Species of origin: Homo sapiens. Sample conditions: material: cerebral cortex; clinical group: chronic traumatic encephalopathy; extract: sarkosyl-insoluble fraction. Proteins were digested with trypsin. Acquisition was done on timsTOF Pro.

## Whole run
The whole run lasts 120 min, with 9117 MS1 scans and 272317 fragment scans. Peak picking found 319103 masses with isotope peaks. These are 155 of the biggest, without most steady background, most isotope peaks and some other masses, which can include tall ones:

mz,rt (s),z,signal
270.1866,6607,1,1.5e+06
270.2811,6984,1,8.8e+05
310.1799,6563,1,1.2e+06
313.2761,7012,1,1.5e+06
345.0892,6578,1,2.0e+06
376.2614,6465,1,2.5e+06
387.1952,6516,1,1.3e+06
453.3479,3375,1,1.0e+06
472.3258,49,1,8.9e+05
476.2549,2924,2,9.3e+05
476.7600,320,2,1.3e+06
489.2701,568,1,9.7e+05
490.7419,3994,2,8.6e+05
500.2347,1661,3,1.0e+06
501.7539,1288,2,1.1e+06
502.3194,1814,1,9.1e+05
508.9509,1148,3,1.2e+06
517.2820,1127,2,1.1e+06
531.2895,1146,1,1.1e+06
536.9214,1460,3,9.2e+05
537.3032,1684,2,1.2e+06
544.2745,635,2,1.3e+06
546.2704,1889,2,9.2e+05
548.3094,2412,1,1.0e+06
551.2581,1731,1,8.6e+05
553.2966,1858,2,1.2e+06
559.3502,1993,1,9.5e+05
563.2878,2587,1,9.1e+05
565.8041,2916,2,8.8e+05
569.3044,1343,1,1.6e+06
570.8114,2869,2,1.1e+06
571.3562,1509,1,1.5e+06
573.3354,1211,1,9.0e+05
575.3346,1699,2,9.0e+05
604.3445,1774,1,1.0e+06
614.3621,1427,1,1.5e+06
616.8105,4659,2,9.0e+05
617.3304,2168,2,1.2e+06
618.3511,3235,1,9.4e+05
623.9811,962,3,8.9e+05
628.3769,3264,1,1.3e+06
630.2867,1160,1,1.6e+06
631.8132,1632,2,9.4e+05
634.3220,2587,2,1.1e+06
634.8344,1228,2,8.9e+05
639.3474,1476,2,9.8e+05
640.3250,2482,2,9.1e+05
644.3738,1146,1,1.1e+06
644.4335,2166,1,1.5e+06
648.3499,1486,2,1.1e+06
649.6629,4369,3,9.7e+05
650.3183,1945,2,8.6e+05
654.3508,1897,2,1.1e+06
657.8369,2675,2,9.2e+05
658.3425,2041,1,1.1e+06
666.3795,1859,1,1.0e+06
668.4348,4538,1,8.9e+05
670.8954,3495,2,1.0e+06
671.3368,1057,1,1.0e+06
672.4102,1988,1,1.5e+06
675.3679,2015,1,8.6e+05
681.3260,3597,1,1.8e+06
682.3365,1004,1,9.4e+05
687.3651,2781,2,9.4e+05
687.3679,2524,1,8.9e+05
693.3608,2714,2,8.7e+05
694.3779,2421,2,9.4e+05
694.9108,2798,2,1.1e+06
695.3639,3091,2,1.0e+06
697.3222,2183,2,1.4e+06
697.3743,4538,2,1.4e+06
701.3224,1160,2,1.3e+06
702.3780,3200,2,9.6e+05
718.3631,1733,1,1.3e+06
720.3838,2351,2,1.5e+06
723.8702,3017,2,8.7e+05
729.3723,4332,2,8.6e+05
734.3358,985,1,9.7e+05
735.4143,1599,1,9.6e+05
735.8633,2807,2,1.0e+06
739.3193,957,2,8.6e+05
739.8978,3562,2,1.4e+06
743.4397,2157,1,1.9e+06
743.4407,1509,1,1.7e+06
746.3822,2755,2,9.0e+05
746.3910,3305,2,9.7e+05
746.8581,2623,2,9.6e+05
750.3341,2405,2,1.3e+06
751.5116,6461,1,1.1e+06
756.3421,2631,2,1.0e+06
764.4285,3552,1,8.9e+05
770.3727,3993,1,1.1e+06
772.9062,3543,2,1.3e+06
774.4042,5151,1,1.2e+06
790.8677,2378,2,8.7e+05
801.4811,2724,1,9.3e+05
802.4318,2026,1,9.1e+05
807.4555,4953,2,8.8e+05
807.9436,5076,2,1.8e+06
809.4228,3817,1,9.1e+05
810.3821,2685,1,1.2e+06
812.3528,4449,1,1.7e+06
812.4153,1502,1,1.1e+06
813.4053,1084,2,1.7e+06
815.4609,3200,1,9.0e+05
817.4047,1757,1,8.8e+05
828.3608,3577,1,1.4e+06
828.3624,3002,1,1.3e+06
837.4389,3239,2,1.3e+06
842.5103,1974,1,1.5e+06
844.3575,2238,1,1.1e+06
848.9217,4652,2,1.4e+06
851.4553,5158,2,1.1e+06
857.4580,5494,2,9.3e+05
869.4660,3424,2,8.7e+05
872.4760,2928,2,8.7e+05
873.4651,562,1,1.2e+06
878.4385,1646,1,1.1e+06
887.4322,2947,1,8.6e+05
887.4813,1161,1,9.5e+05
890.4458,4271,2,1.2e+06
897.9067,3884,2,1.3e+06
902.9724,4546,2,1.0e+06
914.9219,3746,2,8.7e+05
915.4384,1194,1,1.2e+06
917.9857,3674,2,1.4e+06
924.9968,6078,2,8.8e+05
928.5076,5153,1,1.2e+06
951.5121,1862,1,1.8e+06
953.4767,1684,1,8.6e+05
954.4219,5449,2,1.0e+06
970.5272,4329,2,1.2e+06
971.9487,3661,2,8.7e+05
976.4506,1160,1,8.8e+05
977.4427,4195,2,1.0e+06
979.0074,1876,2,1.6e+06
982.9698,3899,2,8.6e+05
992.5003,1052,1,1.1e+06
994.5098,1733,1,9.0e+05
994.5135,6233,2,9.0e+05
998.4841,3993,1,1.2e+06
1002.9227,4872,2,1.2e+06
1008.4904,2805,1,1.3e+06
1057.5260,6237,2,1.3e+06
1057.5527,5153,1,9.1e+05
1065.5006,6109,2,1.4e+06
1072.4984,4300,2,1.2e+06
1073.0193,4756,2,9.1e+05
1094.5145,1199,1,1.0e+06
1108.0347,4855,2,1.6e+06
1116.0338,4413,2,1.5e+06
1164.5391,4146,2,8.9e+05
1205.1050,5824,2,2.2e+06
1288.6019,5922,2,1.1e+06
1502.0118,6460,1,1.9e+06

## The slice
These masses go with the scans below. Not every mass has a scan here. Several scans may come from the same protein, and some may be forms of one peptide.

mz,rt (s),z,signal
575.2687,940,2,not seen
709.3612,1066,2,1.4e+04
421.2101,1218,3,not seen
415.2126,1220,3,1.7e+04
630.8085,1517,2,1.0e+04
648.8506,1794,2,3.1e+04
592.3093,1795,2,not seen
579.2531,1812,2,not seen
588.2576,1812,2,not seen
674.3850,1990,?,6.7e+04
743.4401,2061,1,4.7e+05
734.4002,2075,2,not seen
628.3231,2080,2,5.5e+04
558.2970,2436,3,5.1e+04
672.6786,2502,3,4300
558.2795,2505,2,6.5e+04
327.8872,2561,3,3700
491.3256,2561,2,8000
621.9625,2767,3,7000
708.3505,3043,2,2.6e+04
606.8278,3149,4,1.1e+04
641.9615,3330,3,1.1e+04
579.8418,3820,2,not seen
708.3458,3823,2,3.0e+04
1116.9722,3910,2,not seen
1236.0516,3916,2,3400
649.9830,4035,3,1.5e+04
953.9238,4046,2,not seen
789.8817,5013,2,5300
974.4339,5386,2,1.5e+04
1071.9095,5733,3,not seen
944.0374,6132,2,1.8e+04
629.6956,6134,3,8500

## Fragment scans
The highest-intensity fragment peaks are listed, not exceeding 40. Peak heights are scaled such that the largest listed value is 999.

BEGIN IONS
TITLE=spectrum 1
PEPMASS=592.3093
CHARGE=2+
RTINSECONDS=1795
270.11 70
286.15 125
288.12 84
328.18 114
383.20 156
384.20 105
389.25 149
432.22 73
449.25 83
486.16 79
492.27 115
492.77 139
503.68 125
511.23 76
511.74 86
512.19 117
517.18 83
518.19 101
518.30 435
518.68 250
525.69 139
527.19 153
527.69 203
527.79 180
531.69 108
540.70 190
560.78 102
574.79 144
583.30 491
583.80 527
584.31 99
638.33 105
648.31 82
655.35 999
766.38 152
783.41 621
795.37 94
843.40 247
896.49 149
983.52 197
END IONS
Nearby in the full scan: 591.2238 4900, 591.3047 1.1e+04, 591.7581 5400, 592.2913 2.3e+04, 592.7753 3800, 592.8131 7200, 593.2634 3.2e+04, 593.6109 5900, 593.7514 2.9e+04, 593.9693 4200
Interpretation: EASLQHEITR [99%]
Peak labels: y3 +ITR 389.25 | y4 +E 518.30 | y5 +H 655.35 | y5²⁺ 328.18 | y6 +Q 783.41 | y7 +L 896.49 | y8 +S 983.52 | y8²⁺ 492.27 | y9²⁺ +A 527.79 | b3 +EAS 288.12 | b7 795.37 | y5-NH3 638.33 | y6-NH3 766.38 | b3-H2O 270.11 | b4-H2O 383.20 | b6-H2O 648.31 | parent-H2O²⁺ 583.30 | parent-NH3²⁺ 583.80 | y8²⁺+i 492.77

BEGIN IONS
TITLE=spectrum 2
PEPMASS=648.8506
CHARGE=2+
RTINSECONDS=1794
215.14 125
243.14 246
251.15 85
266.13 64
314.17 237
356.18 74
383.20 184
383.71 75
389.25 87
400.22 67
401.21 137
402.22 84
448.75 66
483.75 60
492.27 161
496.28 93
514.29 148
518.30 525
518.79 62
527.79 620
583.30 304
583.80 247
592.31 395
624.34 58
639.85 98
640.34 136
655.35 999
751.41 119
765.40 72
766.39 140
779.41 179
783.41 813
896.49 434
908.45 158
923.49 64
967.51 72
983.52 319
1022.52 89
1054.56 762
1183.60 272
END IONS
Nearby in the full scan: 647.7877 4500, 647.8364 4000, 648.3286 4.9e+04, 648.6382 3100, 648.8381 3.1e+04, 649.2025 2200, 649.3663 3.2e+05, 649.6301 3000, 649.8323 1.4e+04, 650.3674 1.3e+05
Relative to scan 1, the neutral mass is about 113.08 Da heavier. The peaks in common include scan 1's y3, y4, y5, y6, y7, y8, y8²⁺ and y9²⁺. Shifted by that mass: that scan's b3 to 401.21 (b4 here), b7 to 908.45 (b8 here).
Interpretation: IEASLQHEITR [99%]
Peak labels: y3 +ITR 389.25 | y4 +E 518.30 | y5 +H 655.35 | y6 +Q 783.41 | y7 +L 896.49 | y7²⁺ 448.75 | y8 +S 983.52 | y8²⁺ 492.27 | y9 +A 1054.56 | y9²⁺ 527.79 | y10 +E 1183.60 | y10²⁺ 592.31 | b2 +IE 243.14 | b3 +A 314.17 | b4 +S 401.21 | b5 +L 514.29 | b7 +QH 779.41 | b8 +E 908.45 | y6-H2O 765.40 | y6-NH3 766.39 | y8-NH3²⁺ 483.75 | y9-H2O²⁺ 518.79 | y10-H2O²⁺ 583.30 | y10-NH3²⁺ 583.80 | b4-H2O 383.20 | b5-H2O 496.28 | b6-H2O 624.34 | parent-H2O²⁺ 639.85 | parent-NH3²⁺ 640.34 | internal-QH 266.13 | internal-ASLQ 400.22

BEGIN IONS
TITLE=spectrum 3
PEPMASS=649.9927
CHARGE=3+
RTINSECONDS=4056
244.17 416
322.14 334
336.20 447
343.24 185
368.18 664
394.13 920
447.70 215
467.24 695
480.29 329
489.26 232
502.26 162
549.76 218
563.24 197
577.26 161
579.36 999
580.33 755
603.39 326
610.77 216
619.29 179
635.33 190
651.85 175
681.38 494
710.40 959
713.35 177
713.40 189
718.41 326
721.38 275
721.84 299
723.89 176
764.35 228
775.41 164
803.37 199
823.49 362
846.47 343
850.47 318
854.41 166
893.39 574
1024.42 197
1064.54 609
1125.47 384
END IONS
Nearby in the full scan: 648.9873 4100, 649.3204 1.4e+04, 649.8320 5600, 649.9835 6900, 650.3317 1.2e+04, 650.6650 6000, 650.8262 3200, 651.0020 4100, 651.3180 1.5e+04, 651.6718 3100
Interpretation: YDDLKEEMTLMVHVPK [99%]
Peak labels: y2 +PK 244.17 | y3 +V 343.24 | y4 +H 480.29 | y5 +V 579.36 | y6 +M 710.40 | y7 +L 823.49 | y12²⁺ 721.38 | b3 +YDD 394.13 | b6 +LKE 764.35 | b7 +E 893.39 | b8 +M 1024.42 | b9 +T 1125.47 | b9²⁺ 563.24 | b13²⁺ 803.37 | internal-VHV 336.20 | internal-MVH 368.18 | internal-MVHV 467.24

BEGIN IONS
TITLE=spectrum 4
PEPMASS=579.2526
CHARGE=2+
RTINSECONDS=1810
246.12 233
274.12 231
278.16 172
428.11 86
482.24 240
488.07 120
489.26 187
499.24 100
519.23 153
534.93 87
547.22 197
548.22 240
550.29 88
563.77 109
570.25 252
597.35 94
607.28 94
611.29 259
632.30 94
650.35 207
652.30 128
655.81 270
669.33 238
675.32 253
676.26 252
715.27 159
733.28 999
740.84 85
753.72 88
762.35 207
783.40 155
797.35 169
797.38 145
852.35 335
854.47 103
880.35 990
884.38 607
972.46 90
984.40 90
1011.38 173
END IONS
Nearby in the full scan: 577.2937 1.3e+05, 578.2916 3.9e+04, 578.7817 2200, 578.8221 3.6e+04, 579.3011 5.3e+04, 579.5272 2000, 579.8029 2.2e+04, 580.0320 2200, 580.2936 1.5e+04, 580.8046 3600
Interpretation: unidentified

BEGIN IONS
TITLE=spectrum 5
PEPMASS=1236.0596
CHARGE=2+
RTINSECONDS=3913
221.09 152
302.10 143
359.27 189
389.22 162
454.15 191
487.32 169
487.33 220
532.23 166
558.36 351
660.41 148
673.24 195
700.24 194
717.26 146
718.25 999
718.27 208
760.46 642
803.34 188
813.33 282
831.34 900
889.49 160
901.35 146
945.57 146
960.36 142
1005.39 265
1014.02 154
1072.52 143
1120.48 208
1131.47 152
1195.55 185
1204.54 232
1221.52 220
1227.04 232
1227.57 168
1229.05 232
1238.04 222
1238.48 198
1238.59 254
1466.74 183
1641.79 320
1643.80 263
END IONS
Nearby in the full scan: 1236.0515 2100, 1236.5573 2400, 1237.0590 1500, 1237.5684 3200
Interpretation: TDDDAEAIC[+71.0371]SM[+15.9949]C[+71.0371]NALTTAQIVK [90%]
Peak labels: y3 +IVK 359.27 | y4 +Q 487.33 | y5 +A 558.36 | y7 +TT 760.46 | y13 1466.74 | b7 718.25 | b8 +I 831.34 | b9 +C[+71.0371] 1005.39 | b7-H2O 700.24 | b8-H2O 813.33 | a8 803.34 | parent-H2O²⁺ 1227.04

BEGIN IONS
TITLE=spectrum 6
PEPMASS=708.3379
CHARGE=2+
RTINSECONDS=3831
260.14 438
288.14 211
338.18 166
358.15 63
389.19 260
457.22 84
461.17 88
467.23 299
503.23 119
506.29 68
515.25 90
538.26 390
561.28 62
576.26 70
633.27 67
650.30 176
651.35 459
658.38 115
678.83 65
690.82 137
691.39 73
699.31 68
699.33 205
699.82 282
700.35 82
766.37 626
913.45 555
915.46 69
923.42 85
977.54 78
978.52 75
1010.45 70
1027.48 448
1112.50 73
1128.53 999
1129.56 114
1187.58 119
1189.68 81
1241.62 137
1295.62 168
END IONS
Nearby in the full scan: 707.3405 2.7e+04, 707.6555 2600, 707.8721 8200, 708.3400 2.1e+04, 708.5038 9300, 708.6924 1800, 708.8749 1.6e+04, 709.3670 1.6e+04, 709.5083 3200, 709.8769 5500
Interpretation: C[+71.0371]LTNFDLAEYR [99%]
Peak labels: y2 +YR 338.18 | y3 +E 467.23 | y4 +A 538.26 | y5 +L 651.35 | y6 +D 766.37 | y7 +F 913.45 | y7²⁺ 457.22 | y8 +N 1027.48 | y9 +T 1128.53 | y10 +L 1241.62 | b2 +C[+71.0371]L 288.14 | b3 +T 389.19 | b4 +N 503.23 | b5 +F 650.30 | y8-NH3 1010.45 | b5-NH3 633.27 | a2 260.14 | parent-H2O²⁺ 699.33 | parent-NH3²⁺ 699.82

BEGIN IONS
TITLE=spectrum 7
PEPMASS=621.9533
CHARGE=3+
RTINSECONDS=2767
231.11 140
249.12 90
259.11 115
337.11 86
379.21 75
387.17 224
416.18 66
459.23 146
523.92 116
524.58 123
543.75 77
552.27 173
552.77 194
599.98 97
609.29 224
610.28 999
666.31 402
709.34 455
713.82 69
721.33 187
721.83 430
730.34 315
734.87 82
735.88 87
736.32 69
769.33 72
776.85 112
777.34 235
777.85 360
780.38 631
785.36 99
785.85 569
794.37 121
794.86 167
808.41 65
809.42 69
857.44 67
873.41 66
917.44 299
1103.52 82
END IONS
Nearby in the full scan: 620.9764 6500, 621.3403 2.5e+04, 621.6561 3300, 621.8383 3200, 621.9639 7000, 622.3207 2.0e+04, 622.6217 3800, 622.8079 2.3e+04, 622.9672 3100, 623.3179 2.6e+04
Interpretation: EFQQNNWHAVGC[+71.0371]GFR [99%]
Peak labels: y3 +GFR 379.21 | y5 +GC[+71.0371] 610.28 | y6 +V 709.34 | y7 +A 780.38 | y8 +H 917.44 | y8²⁺ 459.23 | y9 +W 1103.52 | y9²⁺ 552.27 | y10²⁺ +N 609.29 | y11²⁺ +N 666.31 | y12²⁺ +Q 730.34 | y13²⁺ +Q 794.37 | y9-NH3²⁺ 543.75 | y12-NH3²⁺ 721.83 | y13-NH3²⁺ 785.85 | b2-H2O 259.11 | b3-H2O 387.17 | a2 249.12 | y9²⁺+i 552.77

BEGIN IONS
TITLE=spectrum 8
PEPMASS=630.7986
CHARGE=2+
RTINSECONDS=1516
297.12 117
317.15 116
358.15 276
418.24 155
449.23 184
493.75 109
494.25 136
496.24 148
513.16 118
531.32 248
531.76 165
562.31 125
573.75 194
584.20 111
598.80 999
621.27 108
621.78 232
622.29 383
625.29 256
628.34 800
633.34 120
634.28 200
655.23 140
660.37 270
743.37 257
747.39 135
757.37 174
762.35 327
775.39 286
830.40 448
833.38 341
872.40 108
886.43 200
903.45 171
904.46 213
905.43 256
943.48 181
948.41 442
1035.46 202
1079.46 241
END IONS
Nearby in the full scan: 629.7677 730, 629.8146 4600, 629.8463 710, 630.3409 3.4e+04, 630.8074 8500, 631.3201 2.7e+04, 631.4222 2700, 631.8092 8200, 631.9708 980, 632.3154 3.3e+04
Interpretation: [-17.0265]-QVM[+15.9949]QDELDRK [99%]
Peak labels: y3 +DRK 418.24 | y4 +L 531.32 | y5 +E 660.37 | y6 +D 775.39 | y7 +Q 903.45 | b3 +[-17.0265]-QVM[+15.9949] 358.15 | y6-H2O 757.37 | y7-NH3 886.43 | b5-NH3 584.20 | parent-CH4SO²⁺ 598.80 | parent-NH3²⁺ 622.29

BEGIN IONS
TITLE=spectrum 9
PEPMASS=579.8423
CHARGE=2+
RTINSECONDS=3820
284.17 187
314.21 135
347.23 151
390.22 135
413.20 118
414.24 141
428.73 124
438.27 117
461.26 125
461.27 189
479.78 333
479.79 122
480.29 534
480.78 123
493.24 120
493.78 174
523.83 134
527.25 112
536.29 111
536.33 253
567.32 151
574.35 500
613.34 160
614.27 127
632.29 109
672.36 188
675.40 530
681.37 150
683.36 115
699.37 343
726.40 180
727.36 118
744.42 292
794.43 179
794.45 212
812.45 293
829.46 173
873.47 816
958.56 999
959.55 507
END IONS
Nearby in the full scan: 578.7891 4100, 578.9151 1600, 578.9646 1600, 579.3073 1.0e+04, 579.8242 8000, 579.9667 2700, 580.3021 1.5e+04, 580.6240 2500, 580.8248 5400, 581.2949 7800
Interpretation: SLLTS[-18.0106]TINSIK [80%]; alternatively SLLT[-18.0106]STINSIK [5%]
Peak labels for the first candidate: y3 +SIK 347.23 | y4 +N 461.27 | y5 +I 574.35 | y6 +T 675.40 | y7 +S[-18.0106] 744.42 | y9 +LT 958.56 | y9²⁺ 479.78 | y10²⁺ +L 536.33 | b3 +SLL 314.21 | b8 812.45 | y7-H2O 726.40 | y8-H2O²⁺ 414.24 | b6-H2O 567.32 | b8-H2O 794.45

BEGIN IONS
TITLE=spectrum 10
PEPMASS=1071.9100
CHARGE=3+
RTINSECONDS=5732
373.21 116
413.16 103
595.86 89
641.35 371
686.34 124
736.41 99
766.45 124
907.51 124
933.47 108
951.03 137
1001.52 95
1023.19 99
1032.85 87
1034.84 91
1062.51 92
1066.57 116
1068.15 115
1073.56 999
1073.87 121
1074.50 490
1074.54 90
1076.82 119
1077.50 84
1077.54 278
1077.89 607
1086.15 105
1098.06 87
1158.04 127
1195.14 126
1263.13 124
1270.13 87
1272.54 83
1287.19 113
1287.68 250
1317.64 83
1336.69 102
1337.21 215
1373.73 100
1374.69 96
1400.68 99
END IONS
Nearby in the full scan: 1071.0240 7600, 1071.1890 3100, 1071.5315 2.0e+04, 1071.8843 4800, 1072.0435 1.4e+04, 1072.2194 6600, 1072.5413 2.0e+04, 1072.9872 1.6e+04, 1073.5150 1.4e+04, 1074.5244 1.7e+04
Interpretation: IGELEVGQMENISPGQIIDEPIRPVNIPR [60%]
Peak labels: y10²⁺ 595.86 | y13²⁺ +IID 766.45 | y16²⁺ +PGQ 907.51 | y17²⁺ +S 951.03 | y23²⁺ 1287.19 | y24²⁺ +V 1336.69 | b6 641.35 | b13 1400.68 | y23²⁺+i 1287.68

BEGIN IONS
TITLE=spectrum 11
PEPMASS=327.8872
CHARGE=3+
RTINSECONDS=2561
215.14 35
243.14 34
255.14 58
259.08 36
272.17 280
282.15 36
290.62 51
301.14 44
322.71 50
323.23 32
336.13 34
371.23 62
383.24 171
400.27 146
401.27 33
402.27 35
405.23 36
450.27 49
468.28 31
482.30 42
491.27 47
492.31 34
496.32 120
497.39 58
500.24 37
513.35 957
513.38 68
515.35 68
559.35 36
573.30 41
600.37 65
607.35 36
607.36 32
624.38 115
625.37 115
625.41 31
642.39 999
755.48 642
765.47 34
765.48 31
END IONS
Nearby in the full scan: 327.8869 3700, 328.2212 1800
Interpretation: LILELKPR [99%]
Peak labels: y2 +PR 272.17 | y3 +K 400.27 | y4 +L 513.35 | y5 +E 642.39 | y6 +L 755.48 | y2-NH3 255.14 | y3-NH3 383.24 | y4-NH3 496.32 | y5-H2O 624.38 | y5-NH3 625.37 | internal-LE 243.14 | internal-ELKP 468.28

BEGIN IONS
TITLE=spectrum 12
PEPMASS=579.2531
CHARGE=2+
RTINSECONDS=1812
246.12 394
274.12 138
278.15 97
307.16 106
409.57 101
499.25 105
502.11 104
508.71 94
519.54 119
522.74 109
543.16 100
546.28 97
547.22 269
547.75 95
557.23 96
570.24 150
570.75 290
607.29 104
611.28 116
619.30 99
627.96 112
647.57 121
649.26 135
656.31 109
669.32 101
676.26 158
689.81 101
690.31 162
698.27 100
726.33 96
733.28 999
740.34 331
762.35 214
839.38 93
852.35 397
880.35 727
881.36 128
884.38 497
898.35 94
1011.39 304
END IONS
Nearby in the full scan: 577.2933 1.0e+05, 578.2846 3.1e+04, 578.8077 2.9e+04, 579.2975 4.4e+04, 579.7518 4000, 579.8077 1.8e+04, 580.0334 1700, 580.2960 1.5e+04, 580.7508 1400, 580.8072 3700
Interpretation: unassigned

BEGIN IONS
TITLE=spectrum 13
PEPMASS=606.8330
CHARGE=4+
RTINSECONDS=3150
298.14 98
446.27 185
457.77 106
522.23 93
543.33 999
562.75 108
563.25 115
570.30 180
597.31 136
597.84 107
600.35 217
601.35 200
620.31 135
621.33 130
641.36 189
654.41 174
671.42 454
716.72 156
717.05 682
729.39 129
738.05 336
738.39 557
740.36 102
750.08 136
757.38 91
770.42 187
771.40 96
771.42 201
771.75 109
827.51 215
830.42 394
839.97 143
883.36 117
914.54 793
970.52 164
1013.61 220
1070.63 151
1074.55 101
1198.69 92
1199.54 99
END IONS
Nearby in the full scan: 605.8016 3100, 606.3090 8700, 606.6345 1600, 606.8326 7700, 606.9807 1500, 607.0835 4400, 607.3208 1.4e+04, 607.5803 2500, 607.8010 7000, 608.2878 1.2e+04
Interpretation: IVSGM[+15.9949]LEHETIQGVSGVKPTGLR [98%]
Peak labels: y4 446.27 | y5 +P 543.33 | y6 +K 671.42 | y8 +GV 827.51 | y9 +S 914.54 | y9²⁺ 457.77 | y10 +V 1013.61 | y11 +G 1070.63 | y12 +Q 1198.69 | y16²⁺ 839.97 | y21³⁺ 738.05 | y21³⁺+i 738.39

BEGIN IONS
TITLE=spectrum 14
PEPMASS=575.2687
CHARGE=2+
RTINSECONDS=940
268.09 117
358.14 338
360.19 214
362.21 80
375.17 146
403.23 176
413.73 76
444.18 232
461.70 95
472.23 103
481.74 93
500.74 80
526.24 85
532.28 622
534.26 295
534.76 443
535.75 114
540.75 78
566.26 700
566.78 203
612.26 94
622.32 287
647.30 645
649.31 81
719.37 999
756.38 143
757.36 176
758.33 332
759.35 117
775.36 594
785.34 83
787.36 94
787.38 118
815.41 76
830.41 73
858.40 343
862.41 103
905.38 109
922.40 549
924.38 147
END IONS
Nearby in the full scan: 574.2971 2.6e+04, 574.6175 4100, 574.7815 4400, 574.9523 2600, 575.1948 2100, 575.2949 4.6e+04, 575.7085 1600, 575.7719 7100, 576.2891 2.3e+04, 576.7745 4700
Interpretation: QVM[+15.9949]QDELDR [99%]
Peak labels: y3 +LDR 403.23 | y4 +E 532.28 | y5 +D 647.30 | y6 +Q 775.36 | y7 +M[+15.9949] 922.40 | y7²⁺ 461.70 | b3 +QVM[+15.9949] 375.17 | y6-H2O 757.36 | y6-NH3 758.33 | y7-CH4SO 858.40 | y7-NH3 905.38 | b3-NH3 358.14 | parent-H2O²⁺ 566.26

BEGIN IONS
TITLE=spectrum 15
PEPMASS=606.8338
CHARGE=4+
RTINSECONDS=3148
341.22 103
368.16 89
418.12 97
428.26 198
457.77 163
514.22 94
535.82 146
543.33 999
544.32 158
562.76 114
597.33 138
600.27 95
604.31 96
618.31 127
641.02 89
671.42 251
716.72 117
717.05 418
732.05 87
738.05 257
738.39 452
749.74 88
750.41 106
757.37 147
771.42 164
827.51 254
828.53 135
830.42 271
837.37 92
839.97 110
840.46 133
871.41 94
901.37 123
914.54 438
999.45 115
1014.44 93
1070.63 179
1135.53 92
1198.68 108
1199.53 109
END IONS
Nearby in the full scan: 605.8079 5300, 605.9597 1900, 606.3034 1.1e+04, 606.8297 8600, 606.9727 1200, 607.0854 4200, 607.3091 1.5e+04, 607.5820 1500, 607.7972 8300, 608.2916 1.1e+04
Same precursor as scan 13 and at about the same time. Recurring here: scan 13's y6, y8, y9, y9²⁺, y11, y12, y16²⁺ and y21³⁺.
Interpretation: IVSGM[+15.9949]LEHETIQGVSGVKPTGLR [90%]
Peak labels: y5 543.33 | y6 +K 671.42 | y8 +GV 827.51 | y9 +S 914.54 | y9²⁺ 457.77 | y11 +GV 1070.63 | y11²⁺ 535.82 | y12 +Q 1198.68 | y16²⁺ 839.97 | y18³⁺ +LE 641.02 | y21³⁺ +SGM[+15.9949] 738.05 | y4-H2O 428.26 | internal-HET 368.16 | y21³⁺+i 738.39 | y16²⁺+i 840.46

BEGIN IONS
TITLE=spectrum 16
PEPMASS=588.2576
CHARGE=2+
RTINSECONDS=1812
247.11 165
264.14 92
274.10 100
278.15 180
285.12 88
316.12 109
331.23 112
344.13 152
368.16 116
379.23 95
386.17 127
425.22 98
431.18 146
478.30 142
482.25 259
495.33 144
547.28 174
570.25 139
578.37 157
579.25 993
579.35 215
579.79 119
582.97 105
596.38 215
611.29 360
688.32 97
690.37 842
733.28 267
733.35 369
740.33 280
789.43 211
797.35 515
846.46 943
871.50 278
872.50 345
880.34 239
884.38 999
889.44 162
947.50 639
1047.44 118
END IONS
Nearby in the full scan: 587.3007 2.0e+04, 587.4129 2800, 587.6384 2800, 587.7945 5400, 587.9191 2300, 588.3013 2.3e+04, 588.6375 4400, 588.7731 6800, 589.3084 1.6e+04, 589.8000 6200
Interpretation: QYSGEEGFMK [99%]
Peak labels: y2 +MK 278.15 | y3 +F 425.22 | y4 +G 482.25 | y5 +E 611.29 | y6 +E 740.33 | y7 +G 797.35 | y8 +S 884.38 | y9 +Y 1047.44 | b7-H2O 733.28 | b8-H2O 880.34 | a2 264.14 | parent-H2O²⁺ 579.25 | internal-SGE 274.10

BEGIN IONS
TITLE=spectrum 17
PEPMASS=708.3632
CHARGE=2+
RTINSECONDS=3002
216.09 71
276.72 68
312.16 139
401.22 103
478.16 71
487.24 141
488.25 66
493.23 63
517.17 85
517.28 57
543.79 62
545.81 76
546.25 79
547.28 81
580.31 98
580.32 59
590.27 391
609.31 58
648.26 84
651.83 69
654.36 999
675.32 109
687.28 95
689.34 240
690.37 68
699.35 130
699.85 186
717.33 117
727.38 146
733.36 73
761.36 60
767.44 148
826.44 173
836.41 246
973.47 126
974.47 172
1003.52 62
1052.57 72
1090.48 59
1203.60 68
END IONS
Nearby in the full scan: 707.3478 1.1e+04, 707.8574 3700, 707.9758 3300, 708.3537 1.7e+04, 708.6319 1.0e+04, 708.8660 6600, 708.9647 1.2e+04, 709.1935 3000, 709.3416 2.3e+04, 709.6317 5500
Interpretation: ELSIHFVPGSC[+71.0371]R [99%]
Peak labels: y4 493.23 | y5 +P 590.27 | y6 +V 689.34 | y7 +F 836.41 | y8 +H 973.47 | y8²⁺ 487.24 | y9²⁺ +I 543.79 | b5 580.31 | b6 +F 727.38 | b7 +V 826.44 | b3-H2O 312.16 | parent-H2O²⁺ 699.35 | parent-NH3²⁺ 699.85
Probable second peptide in the scan: SQM[+15.9949]DGLIPGVEPR (2+), giving y3 401.22 | b4 478.16 | y6 654.36 | b7 761.36 | y7 767.44 | y10 1052.57

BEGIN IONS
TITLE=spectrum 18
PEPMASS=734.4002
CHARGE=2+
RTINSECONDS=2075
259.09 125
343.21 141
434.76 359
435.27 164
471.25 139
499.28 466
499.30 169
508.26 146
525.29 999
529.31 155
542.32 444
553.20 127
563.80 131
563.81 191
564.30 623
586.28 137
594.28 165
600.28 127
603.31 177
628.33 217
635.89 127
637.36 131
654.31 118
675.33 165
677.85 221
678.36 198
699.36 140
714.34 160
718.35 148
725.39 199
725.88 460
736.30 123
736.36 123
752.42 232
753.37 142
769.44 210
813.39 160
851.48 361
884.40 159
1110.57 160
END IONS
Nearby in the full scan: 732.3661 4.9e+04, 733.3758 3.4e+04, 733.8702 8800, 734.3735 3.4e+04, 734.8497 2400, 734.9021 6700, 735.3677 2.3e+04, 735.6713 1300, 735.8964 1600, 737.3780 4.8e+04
Interpretation: LVEEEVNIPNRR [99%]
Peak labels: y4 542.32 | y6 +NI 769.44 | y7²⁺ +V 434.76 | y8²⁺ +E 499.28 | y9²⁺ +E 563.80 | y10²⁺ +E 628.33 | y11²⁺ +V 677.85 | b4 471.25 | b5 +E 600.28 | b6 +V 699.36 | b7 +N 813.39 | y4-NH3 525.29 | y6-NH3 752.42 | y7-NH3 851.48 | parent-H2O²⁺ 725.39 | parent-NH3²⁺ 725.88

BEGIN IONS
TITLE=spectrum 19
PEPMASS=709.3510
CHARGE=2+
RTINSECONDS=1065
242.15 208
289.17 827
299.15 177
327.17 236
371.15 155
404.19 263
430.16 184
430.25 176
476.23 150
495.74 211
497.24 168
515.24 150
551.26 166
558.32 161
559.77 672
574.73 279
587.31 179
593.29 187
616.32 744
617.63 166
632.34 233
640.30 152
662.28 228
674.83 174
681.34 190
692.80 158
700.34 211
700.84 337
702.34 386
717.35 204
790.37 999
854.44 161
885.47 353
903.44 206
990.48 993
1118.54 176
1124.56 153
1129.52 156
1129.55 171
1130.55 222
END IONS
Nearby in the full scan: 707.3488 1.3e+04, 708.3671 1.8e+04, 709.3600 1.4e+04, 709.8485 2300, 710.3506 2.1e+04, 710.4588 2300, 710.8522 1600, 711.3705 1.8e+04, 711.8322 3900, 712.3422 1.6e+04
Interpretation: GEIQSLKEEN[+0.9840]NR [95%]
Peak labels: y2 +NR 289.17 | y3 +N[+0.9840] 404.19 | y5 +EE 662.28 | y6 +K 790.37 | y7 +L 903.44 | y8 +S 990.48 | y8²⁺ 495.74 | y9 +Q 1118.54 | y9²⁺ 559.77 | y10²⁺ +I 616.32 | b5 515.24 | b8 +LKE 885.47 | b10 +EN[+0.9840] 1129.55 | y9-NH3²⁺ 551.26 | b5-H2O 497.24 | parent-H2O²⁺ 700.34 | parent-NH3²⁺ 700.84 | internal-IQ 242.15 | b10+i 1130.55

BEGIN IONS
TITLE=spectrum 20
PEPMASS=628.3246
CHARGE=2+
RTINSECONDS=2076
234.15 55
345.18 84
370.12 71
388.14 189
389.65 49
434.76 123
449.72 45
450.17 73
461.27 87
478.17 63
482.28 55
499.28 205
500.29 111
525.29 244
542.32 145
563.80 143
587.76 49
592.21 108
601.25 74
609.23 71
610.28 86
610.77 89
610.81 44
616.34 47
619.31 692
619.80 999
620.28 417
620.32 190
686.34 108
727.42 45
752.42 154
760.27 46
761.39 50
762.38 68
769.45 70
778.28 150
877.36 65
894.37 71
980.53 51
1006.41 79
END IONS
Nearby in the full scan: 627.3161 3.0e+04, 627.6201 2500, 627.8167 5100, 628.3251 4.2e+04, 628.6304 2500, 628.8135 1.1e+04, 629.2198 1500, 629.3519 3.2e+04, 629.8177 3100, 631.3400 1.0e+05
Against scan 18, this peptide measures about 212.15 Da lighter. Recurring here: that scan's y4, y6, y7²⁺, y8²⁺ and y9²⁺. Shifted by that mass: scan 18's b5 to 388.14 (b3 here), b7 to 601.25 (b5 here).
Interpretation: EEEVNIPNRR [99%]
Peak labels: y4 542.32 | y6 +NI 769.45 | y7²⁺ +V 434.76 | y8²⁺ +E 499.28 | y9²⁺ +E 563.80 | b3 +EEE 388.14 | b5 +VN 601.25 | y4-NH3 525.29 | y6-NH3 752.42 | y8-NH3 980.53 | b3-H2O 370.12

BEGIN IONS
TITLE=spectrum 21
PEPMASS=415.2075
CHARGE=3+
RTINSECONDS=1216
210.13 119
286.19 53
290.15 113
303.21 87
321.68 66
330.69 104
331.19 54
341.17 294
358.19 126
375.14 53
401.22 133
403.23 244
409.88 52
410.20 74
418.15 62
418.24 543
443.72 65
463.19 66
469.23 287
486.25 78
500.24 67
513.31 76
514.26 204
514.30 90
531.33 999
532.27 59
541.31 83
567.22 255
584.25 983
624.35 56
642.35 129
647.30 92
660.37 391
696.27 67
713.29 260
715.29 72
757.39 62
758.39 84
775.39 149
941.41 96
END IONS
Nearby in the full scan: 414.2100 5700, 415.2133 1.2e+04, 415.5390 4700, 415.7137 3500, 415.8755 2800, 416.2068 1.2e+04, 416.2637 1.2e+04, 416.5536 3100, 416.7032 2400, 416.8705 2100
Against scan 8, this peptide measures about 16.98 Da lighter. Shared peaks include scan 8's y3, y4 and y5.
Interpretation: QVMQD[-18.0106]ELDRK [55%]; alternatively QVMQDE[-18.0106]LDRK [20%]
Peak labels for the first candidate: y2 +RK 303.21 | y3 +D 418.24 | y4 +L 531.33 | y5 +E 660.37 | y5²⁺ 330.69 | y6 +D[-18.0106] 757.39 | b5 584.25 | b6 +E 713.29 | b8 +LD 941.41 | y3-NH3 401.22 | y4-H2O 513.31 | y4-NH3 514.30 | y5-H2O 642.35 | y5-H2O²⁺ 321.68 | y8-NH3²⁺ 500.24 | b2-H2O 210.13 | b3-H2O 341.17 | b4-H2O 469.23 | b5-NH3 567.22 | b6-NH3 696.27 | internal-ELDR 514.26

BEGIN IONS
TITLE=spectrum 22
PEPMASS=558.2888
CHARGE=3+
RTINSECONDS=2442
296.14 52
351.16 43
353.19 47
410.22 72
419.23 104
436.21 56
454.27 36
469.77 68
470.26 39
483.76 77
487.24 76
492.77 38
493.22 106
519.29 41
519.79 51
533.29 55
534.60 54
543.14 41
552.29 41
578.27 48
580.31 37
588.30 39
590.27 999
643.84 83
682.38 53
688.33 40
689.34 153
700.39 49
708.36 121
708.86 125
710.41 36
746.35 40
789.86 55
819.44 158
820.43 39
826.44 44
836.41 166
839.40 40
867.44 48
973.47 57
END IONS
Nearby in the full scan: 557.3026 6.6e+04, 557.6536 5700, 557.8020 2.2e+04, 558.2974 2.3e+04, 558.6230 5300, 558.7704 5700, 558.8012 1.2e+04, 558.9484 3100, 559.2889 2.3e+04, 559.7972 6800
Compared with scan 17, this peptide measures about 257.13 Da heavier. The peaks in common include scan 17's y4, y5, y6, y7, y8 and y8²⁺.
Interpretation: EKELSIHFVPGSC[+71.0371]R [99%]
Peak labels: y3 +SC[+71.0371]R 436.21 | y4 +G 493.22 | y5 +P 590.27 | y6 +V 689.34 | y7 +F 836.41 | y8 +H 973.47 | y8²⁺ 487.24 | y11²⁺ +LSI 643.84 | y12²⁺ +E 708.36 | b6 700.39 | b7²⁺ +H 419.23 | b8²⁺ +F 492.77 | b6-H2O 682.38 | b7-H2O 819.44 | b7-NH3 820.43 | b7-H2O²⁺ 410.22 | b8-H2O²⁺ 483.76 | b9-H2O²⁺ 533.29 | parent-H2O³⁺ 552.29 | y12²⁺+i 708.86

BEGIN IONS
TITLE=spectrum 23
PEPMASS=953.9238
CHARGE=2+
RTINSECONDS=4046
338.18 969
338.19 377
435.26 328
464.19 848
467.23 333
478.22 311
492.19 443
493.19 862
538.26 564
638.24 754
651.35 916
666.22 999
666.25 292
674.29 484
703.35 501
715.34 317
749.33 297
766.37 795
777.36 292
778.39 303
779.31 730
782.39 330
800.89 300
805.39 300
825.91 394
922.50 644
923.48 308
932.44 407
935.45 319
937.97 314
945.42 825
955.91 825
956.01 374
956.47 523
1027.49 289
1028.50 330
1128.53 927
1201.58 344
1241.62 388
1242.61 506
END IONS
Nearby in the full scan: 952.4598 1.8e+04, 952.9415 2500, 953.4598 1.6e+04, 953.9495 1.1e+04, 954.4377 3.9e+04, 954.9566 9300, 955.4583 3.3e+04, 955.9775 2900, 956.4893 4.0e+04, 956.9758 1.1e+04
Against scan 6, the neutral mass is about 491.17 Da heavier. The peaks in common include scan 6's y2, y3, y4, y5, y6, y8, y9 and y10. Moved by the same mass: scan 6's b2 to 779.31 (b6 here).
Interpretation: [-17.0265]-QNEHC[+71.0371]LTNFDLAEYR [99%]
Peak labels: y2 +YR 338.18 | y3 +E 467.23 | y4 +A 538.26 | y5 +L 651.35 | y6 +D 766.37 | y8 +NF 1027.49 | y9 +T 1128.53 | y10 +L 1241.62 | b4 492.19 | b5 +C[+71.0371] 666.22 | b6 +L 779.31 | a4 464.19 | a5 638.24 | parent-NH3²⁺ 945.42 | y8+i 1028.50

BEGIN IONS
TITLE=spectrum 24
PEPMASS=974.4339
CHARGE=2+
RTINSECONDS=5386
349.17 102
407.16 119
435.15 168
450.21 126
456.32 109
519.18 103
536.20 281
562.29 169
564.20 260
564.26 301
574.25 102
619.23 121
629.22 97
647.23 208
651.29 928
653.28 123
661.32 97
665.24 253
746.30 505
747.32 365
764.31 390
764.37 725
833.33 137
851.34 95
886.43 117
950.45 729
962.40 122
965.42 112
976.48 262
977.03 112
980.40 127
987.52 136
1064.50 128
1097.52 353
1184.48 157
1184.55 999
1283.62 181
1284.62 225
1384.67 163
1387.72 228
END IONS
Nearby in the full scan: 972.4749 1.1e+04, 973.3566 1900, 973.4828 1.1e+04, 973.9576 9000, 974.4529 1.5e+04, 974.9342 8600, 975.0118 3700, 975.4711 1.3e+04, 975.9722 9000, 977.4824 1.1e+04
Interpretation: GDDFETVSFWLSNTC[+71.0371]R [99%]
Peak labels: y2 +C[+71.0371]R 349.17 | y3 +T 450.21 | y4 +N 564.26 | y5 +S 651.29 | y6 +L 764.37 | y7 +W 950.45 | y8 +F 1097.52 | y9 +S 1184.55 | y10 +V 1283.62 | y11 +T 1384.67 | b4 435.15 | b5 +E 564.20 | b6 +T 665.24 | b7 +V 764.31 | b8 +S 851.34 | b10 +FW 1184.48 | b6-H2O 647.23 | b7-H2O 746.30 | b8-H2O 833.33 | b9-H2O 980.40 | a5 536.20 | parent-H2O²⁺ 965.42 | y10+i 1284.62

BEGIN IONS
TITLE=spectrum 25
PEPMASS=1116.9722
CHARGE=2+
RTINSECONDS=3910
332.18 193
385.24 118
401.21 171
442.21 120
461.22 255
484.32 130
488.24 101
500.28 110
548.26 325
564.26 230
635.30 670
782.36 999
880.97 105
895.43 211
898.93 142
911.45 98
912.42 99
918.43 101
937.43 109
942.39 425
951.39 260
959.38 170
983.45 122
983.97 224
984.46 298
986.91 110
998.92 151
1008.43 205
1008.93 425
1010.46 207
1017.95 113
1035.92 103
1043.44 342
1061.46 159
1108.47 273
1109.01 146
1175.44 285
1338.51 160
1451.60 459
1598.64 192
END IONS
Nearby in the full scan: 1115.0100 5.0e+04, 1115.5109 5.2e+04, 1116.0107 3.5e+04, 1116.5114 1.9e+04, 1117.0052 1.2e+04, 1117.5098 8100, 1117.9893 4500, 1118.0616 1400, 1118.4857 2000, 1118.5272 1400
Interpretation: TDSTHSSNESEYIFSSEIAE [99%]
Peak labels: y3 +IAE 332.18 | y4 +E 461.22 | y5 +S 548.26 | y6 +S 635.30 | y7 +F 782.36 | y8 +I 895.43 | y18²⁺ 1008.93 | b9 959.38 | b11 +SE 1175.44 | b12 +Y 1338.51 | b13 +I 1451.60 | b14 +F 1598.64 | b17²⁺ +SSE 951.39 | b19²⁺ +IA 1043.44 | b17-H2O²⁺ 942.39 | b18-H2O²⁺ 998.92 | parent-NH3²⁺ 1108.47

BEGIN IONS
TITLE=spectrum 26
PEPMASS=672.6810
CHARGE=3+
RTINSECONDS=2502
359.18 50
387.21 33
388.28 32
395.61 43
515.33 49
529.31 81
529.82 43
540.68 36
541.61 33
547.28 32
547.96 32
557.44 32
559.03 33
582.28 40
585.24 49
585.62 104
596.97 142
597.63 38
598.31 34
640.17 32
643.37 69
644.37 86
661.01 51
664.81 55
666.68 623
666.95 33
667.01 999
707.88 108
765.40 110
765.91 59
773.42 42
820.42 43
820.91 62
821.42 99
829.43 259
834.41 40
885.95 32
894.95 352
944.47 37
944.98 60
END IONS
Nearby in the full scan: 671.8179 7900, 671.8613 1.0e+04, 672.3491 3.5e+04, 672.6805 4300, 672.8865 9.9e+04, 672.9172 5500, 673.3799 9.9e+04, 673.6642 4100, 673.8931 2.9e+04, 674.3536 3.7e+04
Interpretation: QVMQDELDRKEEQVLR [99%]
Peak labels: y4 515.33 | y5 +E 644.37 | y6 +E 773.42 | y6²⁺ 387.21 | y8²⁺ +RK 529.31 | y10²⁺ +LD 643.37 | y11²⁺ +E 707.88 | y12²⁺ +D 765.40 | y13²⁺ +Q 829.43 | y14²⁺ +M 894.95 | b3 +QVM 359.18 | y13-H2O²⁺ 820.42 | y14-H2O²⁺ 885.95 | b5-NH3 585.24 | parent-H2O³⁺ 666.68 | parent-NH3³⁺ 667.01

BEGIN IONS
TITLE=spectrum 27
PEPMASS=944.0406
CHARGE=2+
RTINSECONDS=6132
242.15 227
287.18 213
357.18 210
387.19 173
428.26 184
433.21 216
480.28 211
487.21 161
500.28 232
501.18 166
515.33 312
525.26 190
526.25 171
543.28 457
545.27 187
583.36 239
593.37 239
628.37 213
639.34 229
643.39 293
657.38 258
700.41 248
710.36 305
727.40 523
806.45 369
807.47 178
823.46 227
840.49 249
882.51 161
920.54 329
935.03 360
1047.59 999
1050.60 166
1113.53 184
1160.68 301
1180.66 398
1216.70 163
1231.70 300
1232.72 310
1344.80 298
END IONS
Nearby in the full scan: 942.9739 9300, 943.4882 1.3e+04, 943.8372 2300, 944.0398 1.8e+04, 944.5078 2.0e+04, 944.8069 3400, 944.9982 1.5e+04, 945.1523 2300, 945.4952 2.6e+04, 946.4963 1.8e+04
Interpretation: QVLSDLAIQIYQQLVR [99%]
Peak labels: y4 515.33 | y5 +Q 643.39 | y6 +Y 806.45 | y8 +QI 1047.59 | y9 +I 1160.68 | y10 +A 1231.70 | y11 +L 1344.80 | b5 543.28 | b7 +LA 727.40 | b8 +I 840.49 | b5-H2O 525.26 | b5-NH3 526.25 | b6-NH3 639.34 | b8-NH3 823.46 | parent-H2O²⁺ 935.03 | internal-SDLA 387.19 | y10+i 1232.72

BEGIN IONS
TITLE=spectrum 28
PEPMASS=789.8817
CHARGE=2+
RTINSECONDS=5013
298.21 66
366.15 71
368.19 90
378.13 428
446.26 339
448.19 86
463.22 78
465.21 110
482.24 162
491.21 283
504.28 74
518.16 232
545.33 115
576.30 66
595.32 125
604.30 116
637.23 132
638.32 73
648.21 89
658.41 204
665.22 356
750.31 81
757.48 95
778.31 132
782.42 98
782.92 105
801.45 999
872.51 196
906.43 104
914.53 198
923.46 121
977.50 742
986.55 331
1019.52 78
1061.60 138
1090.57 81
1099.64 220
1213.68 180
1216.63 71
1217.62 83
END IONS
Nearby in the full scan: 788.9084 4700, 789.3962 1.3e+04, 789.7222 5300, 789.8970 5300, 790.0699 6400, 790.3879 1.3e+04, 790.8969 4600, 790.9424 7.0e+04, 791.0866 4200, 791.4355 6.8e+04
Interpretation: [+27.9949]-MENDFLPSLELSR [35%]
Peak labels: y4 504.28 | y7 +PSL 801.45 | y8 +L 914.53 | y9 +F 1061.60 | b4 518.16 | b5 +F 665.22 | b6 +L 778.31 | b5-NH3 648.21 | a5 637.23 | a6 750.31

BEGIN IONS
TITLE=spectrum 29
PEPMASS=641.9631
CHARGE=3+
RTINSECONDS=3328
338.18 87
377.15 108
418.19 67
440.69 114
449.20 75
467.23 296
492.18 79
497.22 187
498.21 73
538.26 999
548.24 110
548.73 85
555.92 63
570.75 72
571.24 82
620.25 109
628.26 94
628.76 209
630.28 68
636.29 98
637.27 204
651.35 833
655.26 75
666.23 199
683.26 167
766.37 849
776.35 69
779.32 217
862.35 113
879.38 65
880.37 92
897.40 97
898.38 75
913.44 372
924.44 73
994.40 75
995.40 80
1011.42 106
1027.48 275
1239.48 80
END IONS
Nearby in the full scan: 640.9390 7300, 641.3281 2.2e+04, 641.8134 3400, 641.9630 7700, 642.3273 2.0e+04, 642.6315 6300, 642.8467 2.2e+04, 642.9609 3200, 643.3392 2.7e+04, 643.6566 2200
Compared with scan 23, this peptide measures about 17.03 Da heavier. Recurring here: that scan's y2, y3, y4, y5, y6 and y8. Moved by the same mass: scan 23's b5 to 683.26.
Interpretation: QNEHC[+71.0371]LTNFDLAEYR [99%]
Peak labels: y2 +YR 338.18 | y3 +E 467.23 | y4 +A 538.26 | y5 +L 651.35 | y6 +D 766.37 | y7 +F 913.44 | y8 +N 1027.48 | b5 683.26 | b7 +LT 897.40 | b7²⁺ 449.20 | b8 +N 1011.42 | b10²⁺ +FD 637.27 | b4-NH3 492.18 | b5-NH3 666.23 | b6-NH3 779.32 | b7-H2O 879.38 | b7-NH3 880.37 | b7-NH3²⁺ 440.69 | b8-NH3 994.40 | b8-H2O²⁺ 497.22 | b9-H2O²⁺ 570.75 | b9-NH3²⁺ 571.24 | b10-H2O²⁺ 628.26 | b10-NH3²⁺ 628.76 | a5 655.26 | parent-NH3³⁺ 636.29 | internal-NFD 377.15 | b8-NH3+i 995.40

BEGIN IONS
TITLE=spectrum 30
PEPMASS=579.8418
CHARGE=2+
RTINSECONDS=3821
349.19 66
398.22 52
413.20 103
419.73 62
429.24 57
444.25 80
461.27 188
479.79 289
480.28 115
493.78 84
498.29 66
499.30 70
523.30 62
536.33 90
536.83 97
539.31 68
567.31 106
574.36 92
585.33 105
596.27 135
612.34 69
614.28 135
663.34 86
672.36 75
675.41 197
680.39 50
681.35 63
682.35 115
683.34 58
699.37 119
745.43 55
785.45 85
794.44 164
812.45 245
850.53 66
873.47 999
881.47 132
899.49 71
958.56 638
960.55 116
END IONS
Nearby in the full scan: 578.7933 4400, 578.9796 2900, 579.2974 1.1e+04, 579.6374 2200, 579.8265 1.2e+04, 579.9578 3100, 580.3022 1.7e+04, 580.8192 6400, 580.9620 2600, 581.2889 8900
Interpretation: SLLT[-18.0106]STINSIK [50%]; alternatively SLLTS[-18.0106]TINSIK [35%]
Peak labels for the first candidate: y4 461.27 | y5 +I 574.36 | y6 +T 675.41 | y9 +LT[-18.0106]S 958.56 | y9²⁺ 479.79 | y10²⁺ +L 536.33 | b6 585.33 | b8 +IN 812.45 | b9 +S 899.49 | y4-NH3 444.25 | b6-H2O 567.31 | b8-H2O 794.44 | b9-H2O 881.47 | y10²⁺+i 536.83

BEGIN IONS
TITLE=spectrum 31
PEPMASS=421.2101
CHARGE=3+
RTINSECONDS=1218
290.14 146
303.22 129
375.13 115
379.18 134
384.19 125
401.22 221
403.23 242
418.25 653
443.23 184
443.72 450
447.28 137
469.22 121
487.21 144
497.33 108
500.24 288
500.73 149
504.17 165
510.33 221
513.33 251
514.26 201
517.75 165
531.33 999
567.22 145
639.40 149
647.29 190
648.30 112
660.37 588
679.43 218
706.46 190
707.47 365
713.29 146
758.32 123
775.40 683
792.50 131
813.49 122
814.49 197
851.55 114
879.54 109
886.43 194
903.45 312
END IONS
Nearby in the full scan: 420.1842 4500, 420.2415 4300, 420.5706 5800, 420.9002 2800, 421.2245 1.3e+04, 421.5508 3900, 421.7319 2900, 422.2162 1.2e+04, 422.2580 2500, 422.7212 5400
Relative to scan 8, this peptide measures about 1.03 Da heavier. Shared peaks include scan 8's y3, y4, y5, y6 and y7.
Interpretation: QVMQDELDRK [99%]
Peak labels: y2 +RK 303.22 | y3 +D 418.25 | y4 +L 531.33 | y5 +E 660.37 | y6 +D 775.40 | y7 +Q 903.45 | y8²⁺ +M 517.75 | y3-NH3 401.22 | y7-NH3 886.43 | y7-H2O²⁺ 443.23 | y7-NH3²⁺ 443.72 | b6-H2O 713.29 | internal-MQD 375.13 | internal-ELDR 514.26

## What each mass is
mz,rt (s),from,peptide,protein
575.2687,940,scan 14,QVM[+15.9949]QDELDR,MYO5A
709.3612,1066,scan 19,GEIQSLKEEN[+0.9840]NR,MYO5A
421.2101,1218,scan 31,QVMQDELDRK,MYO5A
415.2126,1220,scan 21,QVMQD[-18.0106]ELDRK (uncertain),"MYO5A, if the peptide is right"
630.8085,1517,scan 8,[-17.0265]-QVM[+15.9949]QDELDRK,MYO5A
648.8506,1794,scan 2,IEASLQHEITR,MYO5A
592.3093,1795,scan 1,EASLQHEITR,MYO5A
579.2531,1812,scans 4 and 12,unknown,-
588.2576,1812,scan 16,QYSGEEGFMK,MYO5A
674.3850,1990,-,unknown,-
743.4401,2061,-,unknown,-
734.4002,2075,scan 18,LVEEEVNIPNRR,MAT2B
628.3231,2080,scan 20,EEEVNIPNRR,MAT2B
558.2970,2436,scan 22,EKELSIHFVPGSC[+71.0371]R,MAT2B
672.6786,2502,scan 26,QVMQDELDRKEEQVLR,MYO5A
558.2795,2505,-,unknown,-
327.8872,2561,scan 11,LILELKPR,MYO5A
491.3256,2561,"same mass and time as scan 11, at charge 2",LILELKPR,MYO5A
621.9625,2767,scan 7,EFQQNNWHAVGC[+71.0371]GFR,MAT2B
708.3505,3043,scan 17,ELSIHFVPGSC[+71.0371]R,MAT2B
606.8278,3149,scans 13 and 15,IVSGM[+15.9949]LEHETIQGVSGVKPTGLR,MYO5A
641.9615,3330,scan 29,QNEHC[+71.0371]LTNFDLAEYR,MYO5A
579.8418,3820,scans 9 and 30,SLLTS[-18.0106]TINSIK (site uncertain),MYO5A
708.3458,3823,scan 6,C[+71.0371]LTNFDLAEYR,MYO5A
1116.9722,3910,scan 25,TDSTHSSNESEYIFSSEIAE,MYO5A
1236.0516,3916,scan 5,TDDDAEAIC[+71.0371]SM[+15.9949]C[+71.0371]NALTTAQIVK,MYO5A
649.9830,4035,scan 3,YDDLKEEMTLMVHVPK,MYO5A
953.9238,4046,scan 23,[-17.0265]-QNEHC[+71.0371]LTNFDLAEYR,MYO5A
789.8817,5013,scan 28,[+27.9949]-MENDFLPSLELSR (only a guess),"OCRL, if the peptide is right"
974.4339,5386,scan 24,GDDFETVSFWLSNTC[+71.0371]R,MYO5A
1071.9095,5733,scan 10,IGELEVGQMENISPGQIIDEPIRPVNIPR (uncertain),"MYO5A, if the peptide is right"
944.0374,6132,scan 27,QVLSDLAIQIYQQLVR,MYO5A
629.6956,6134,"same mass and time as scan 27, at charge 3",QVLSDLAIQIYQQLVR,MYO5A

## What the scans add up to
- Scans 1, 2, 3, 5, 6, 8, 9, 11, 13, 14, 15, 16, 19, 23, 24, 25, 26, 27, 29, 30 and 31: 17 peptides of Unconventional myosin-Va (MYO5A, Q9Y4I1). These scans cover residues 1092-1107, 1113-1132, 1170-1185, 1369-1380, 1397-1407, 1491-1498, 1531-1541, 1548-1563, 1570-1579, 1585-1615, 1625-1647 and 1760-1781 of its 1855 residues. Scans 10 and 21 may belong here too.
- Scans 7, 17, 18, 20 and 22: 5 peptides of Methionine adenosyltransferase 2 subunit beta (MAT2B, Q9NZL9). These scans cover residues 5-30 and 47-61 of its 334 residues.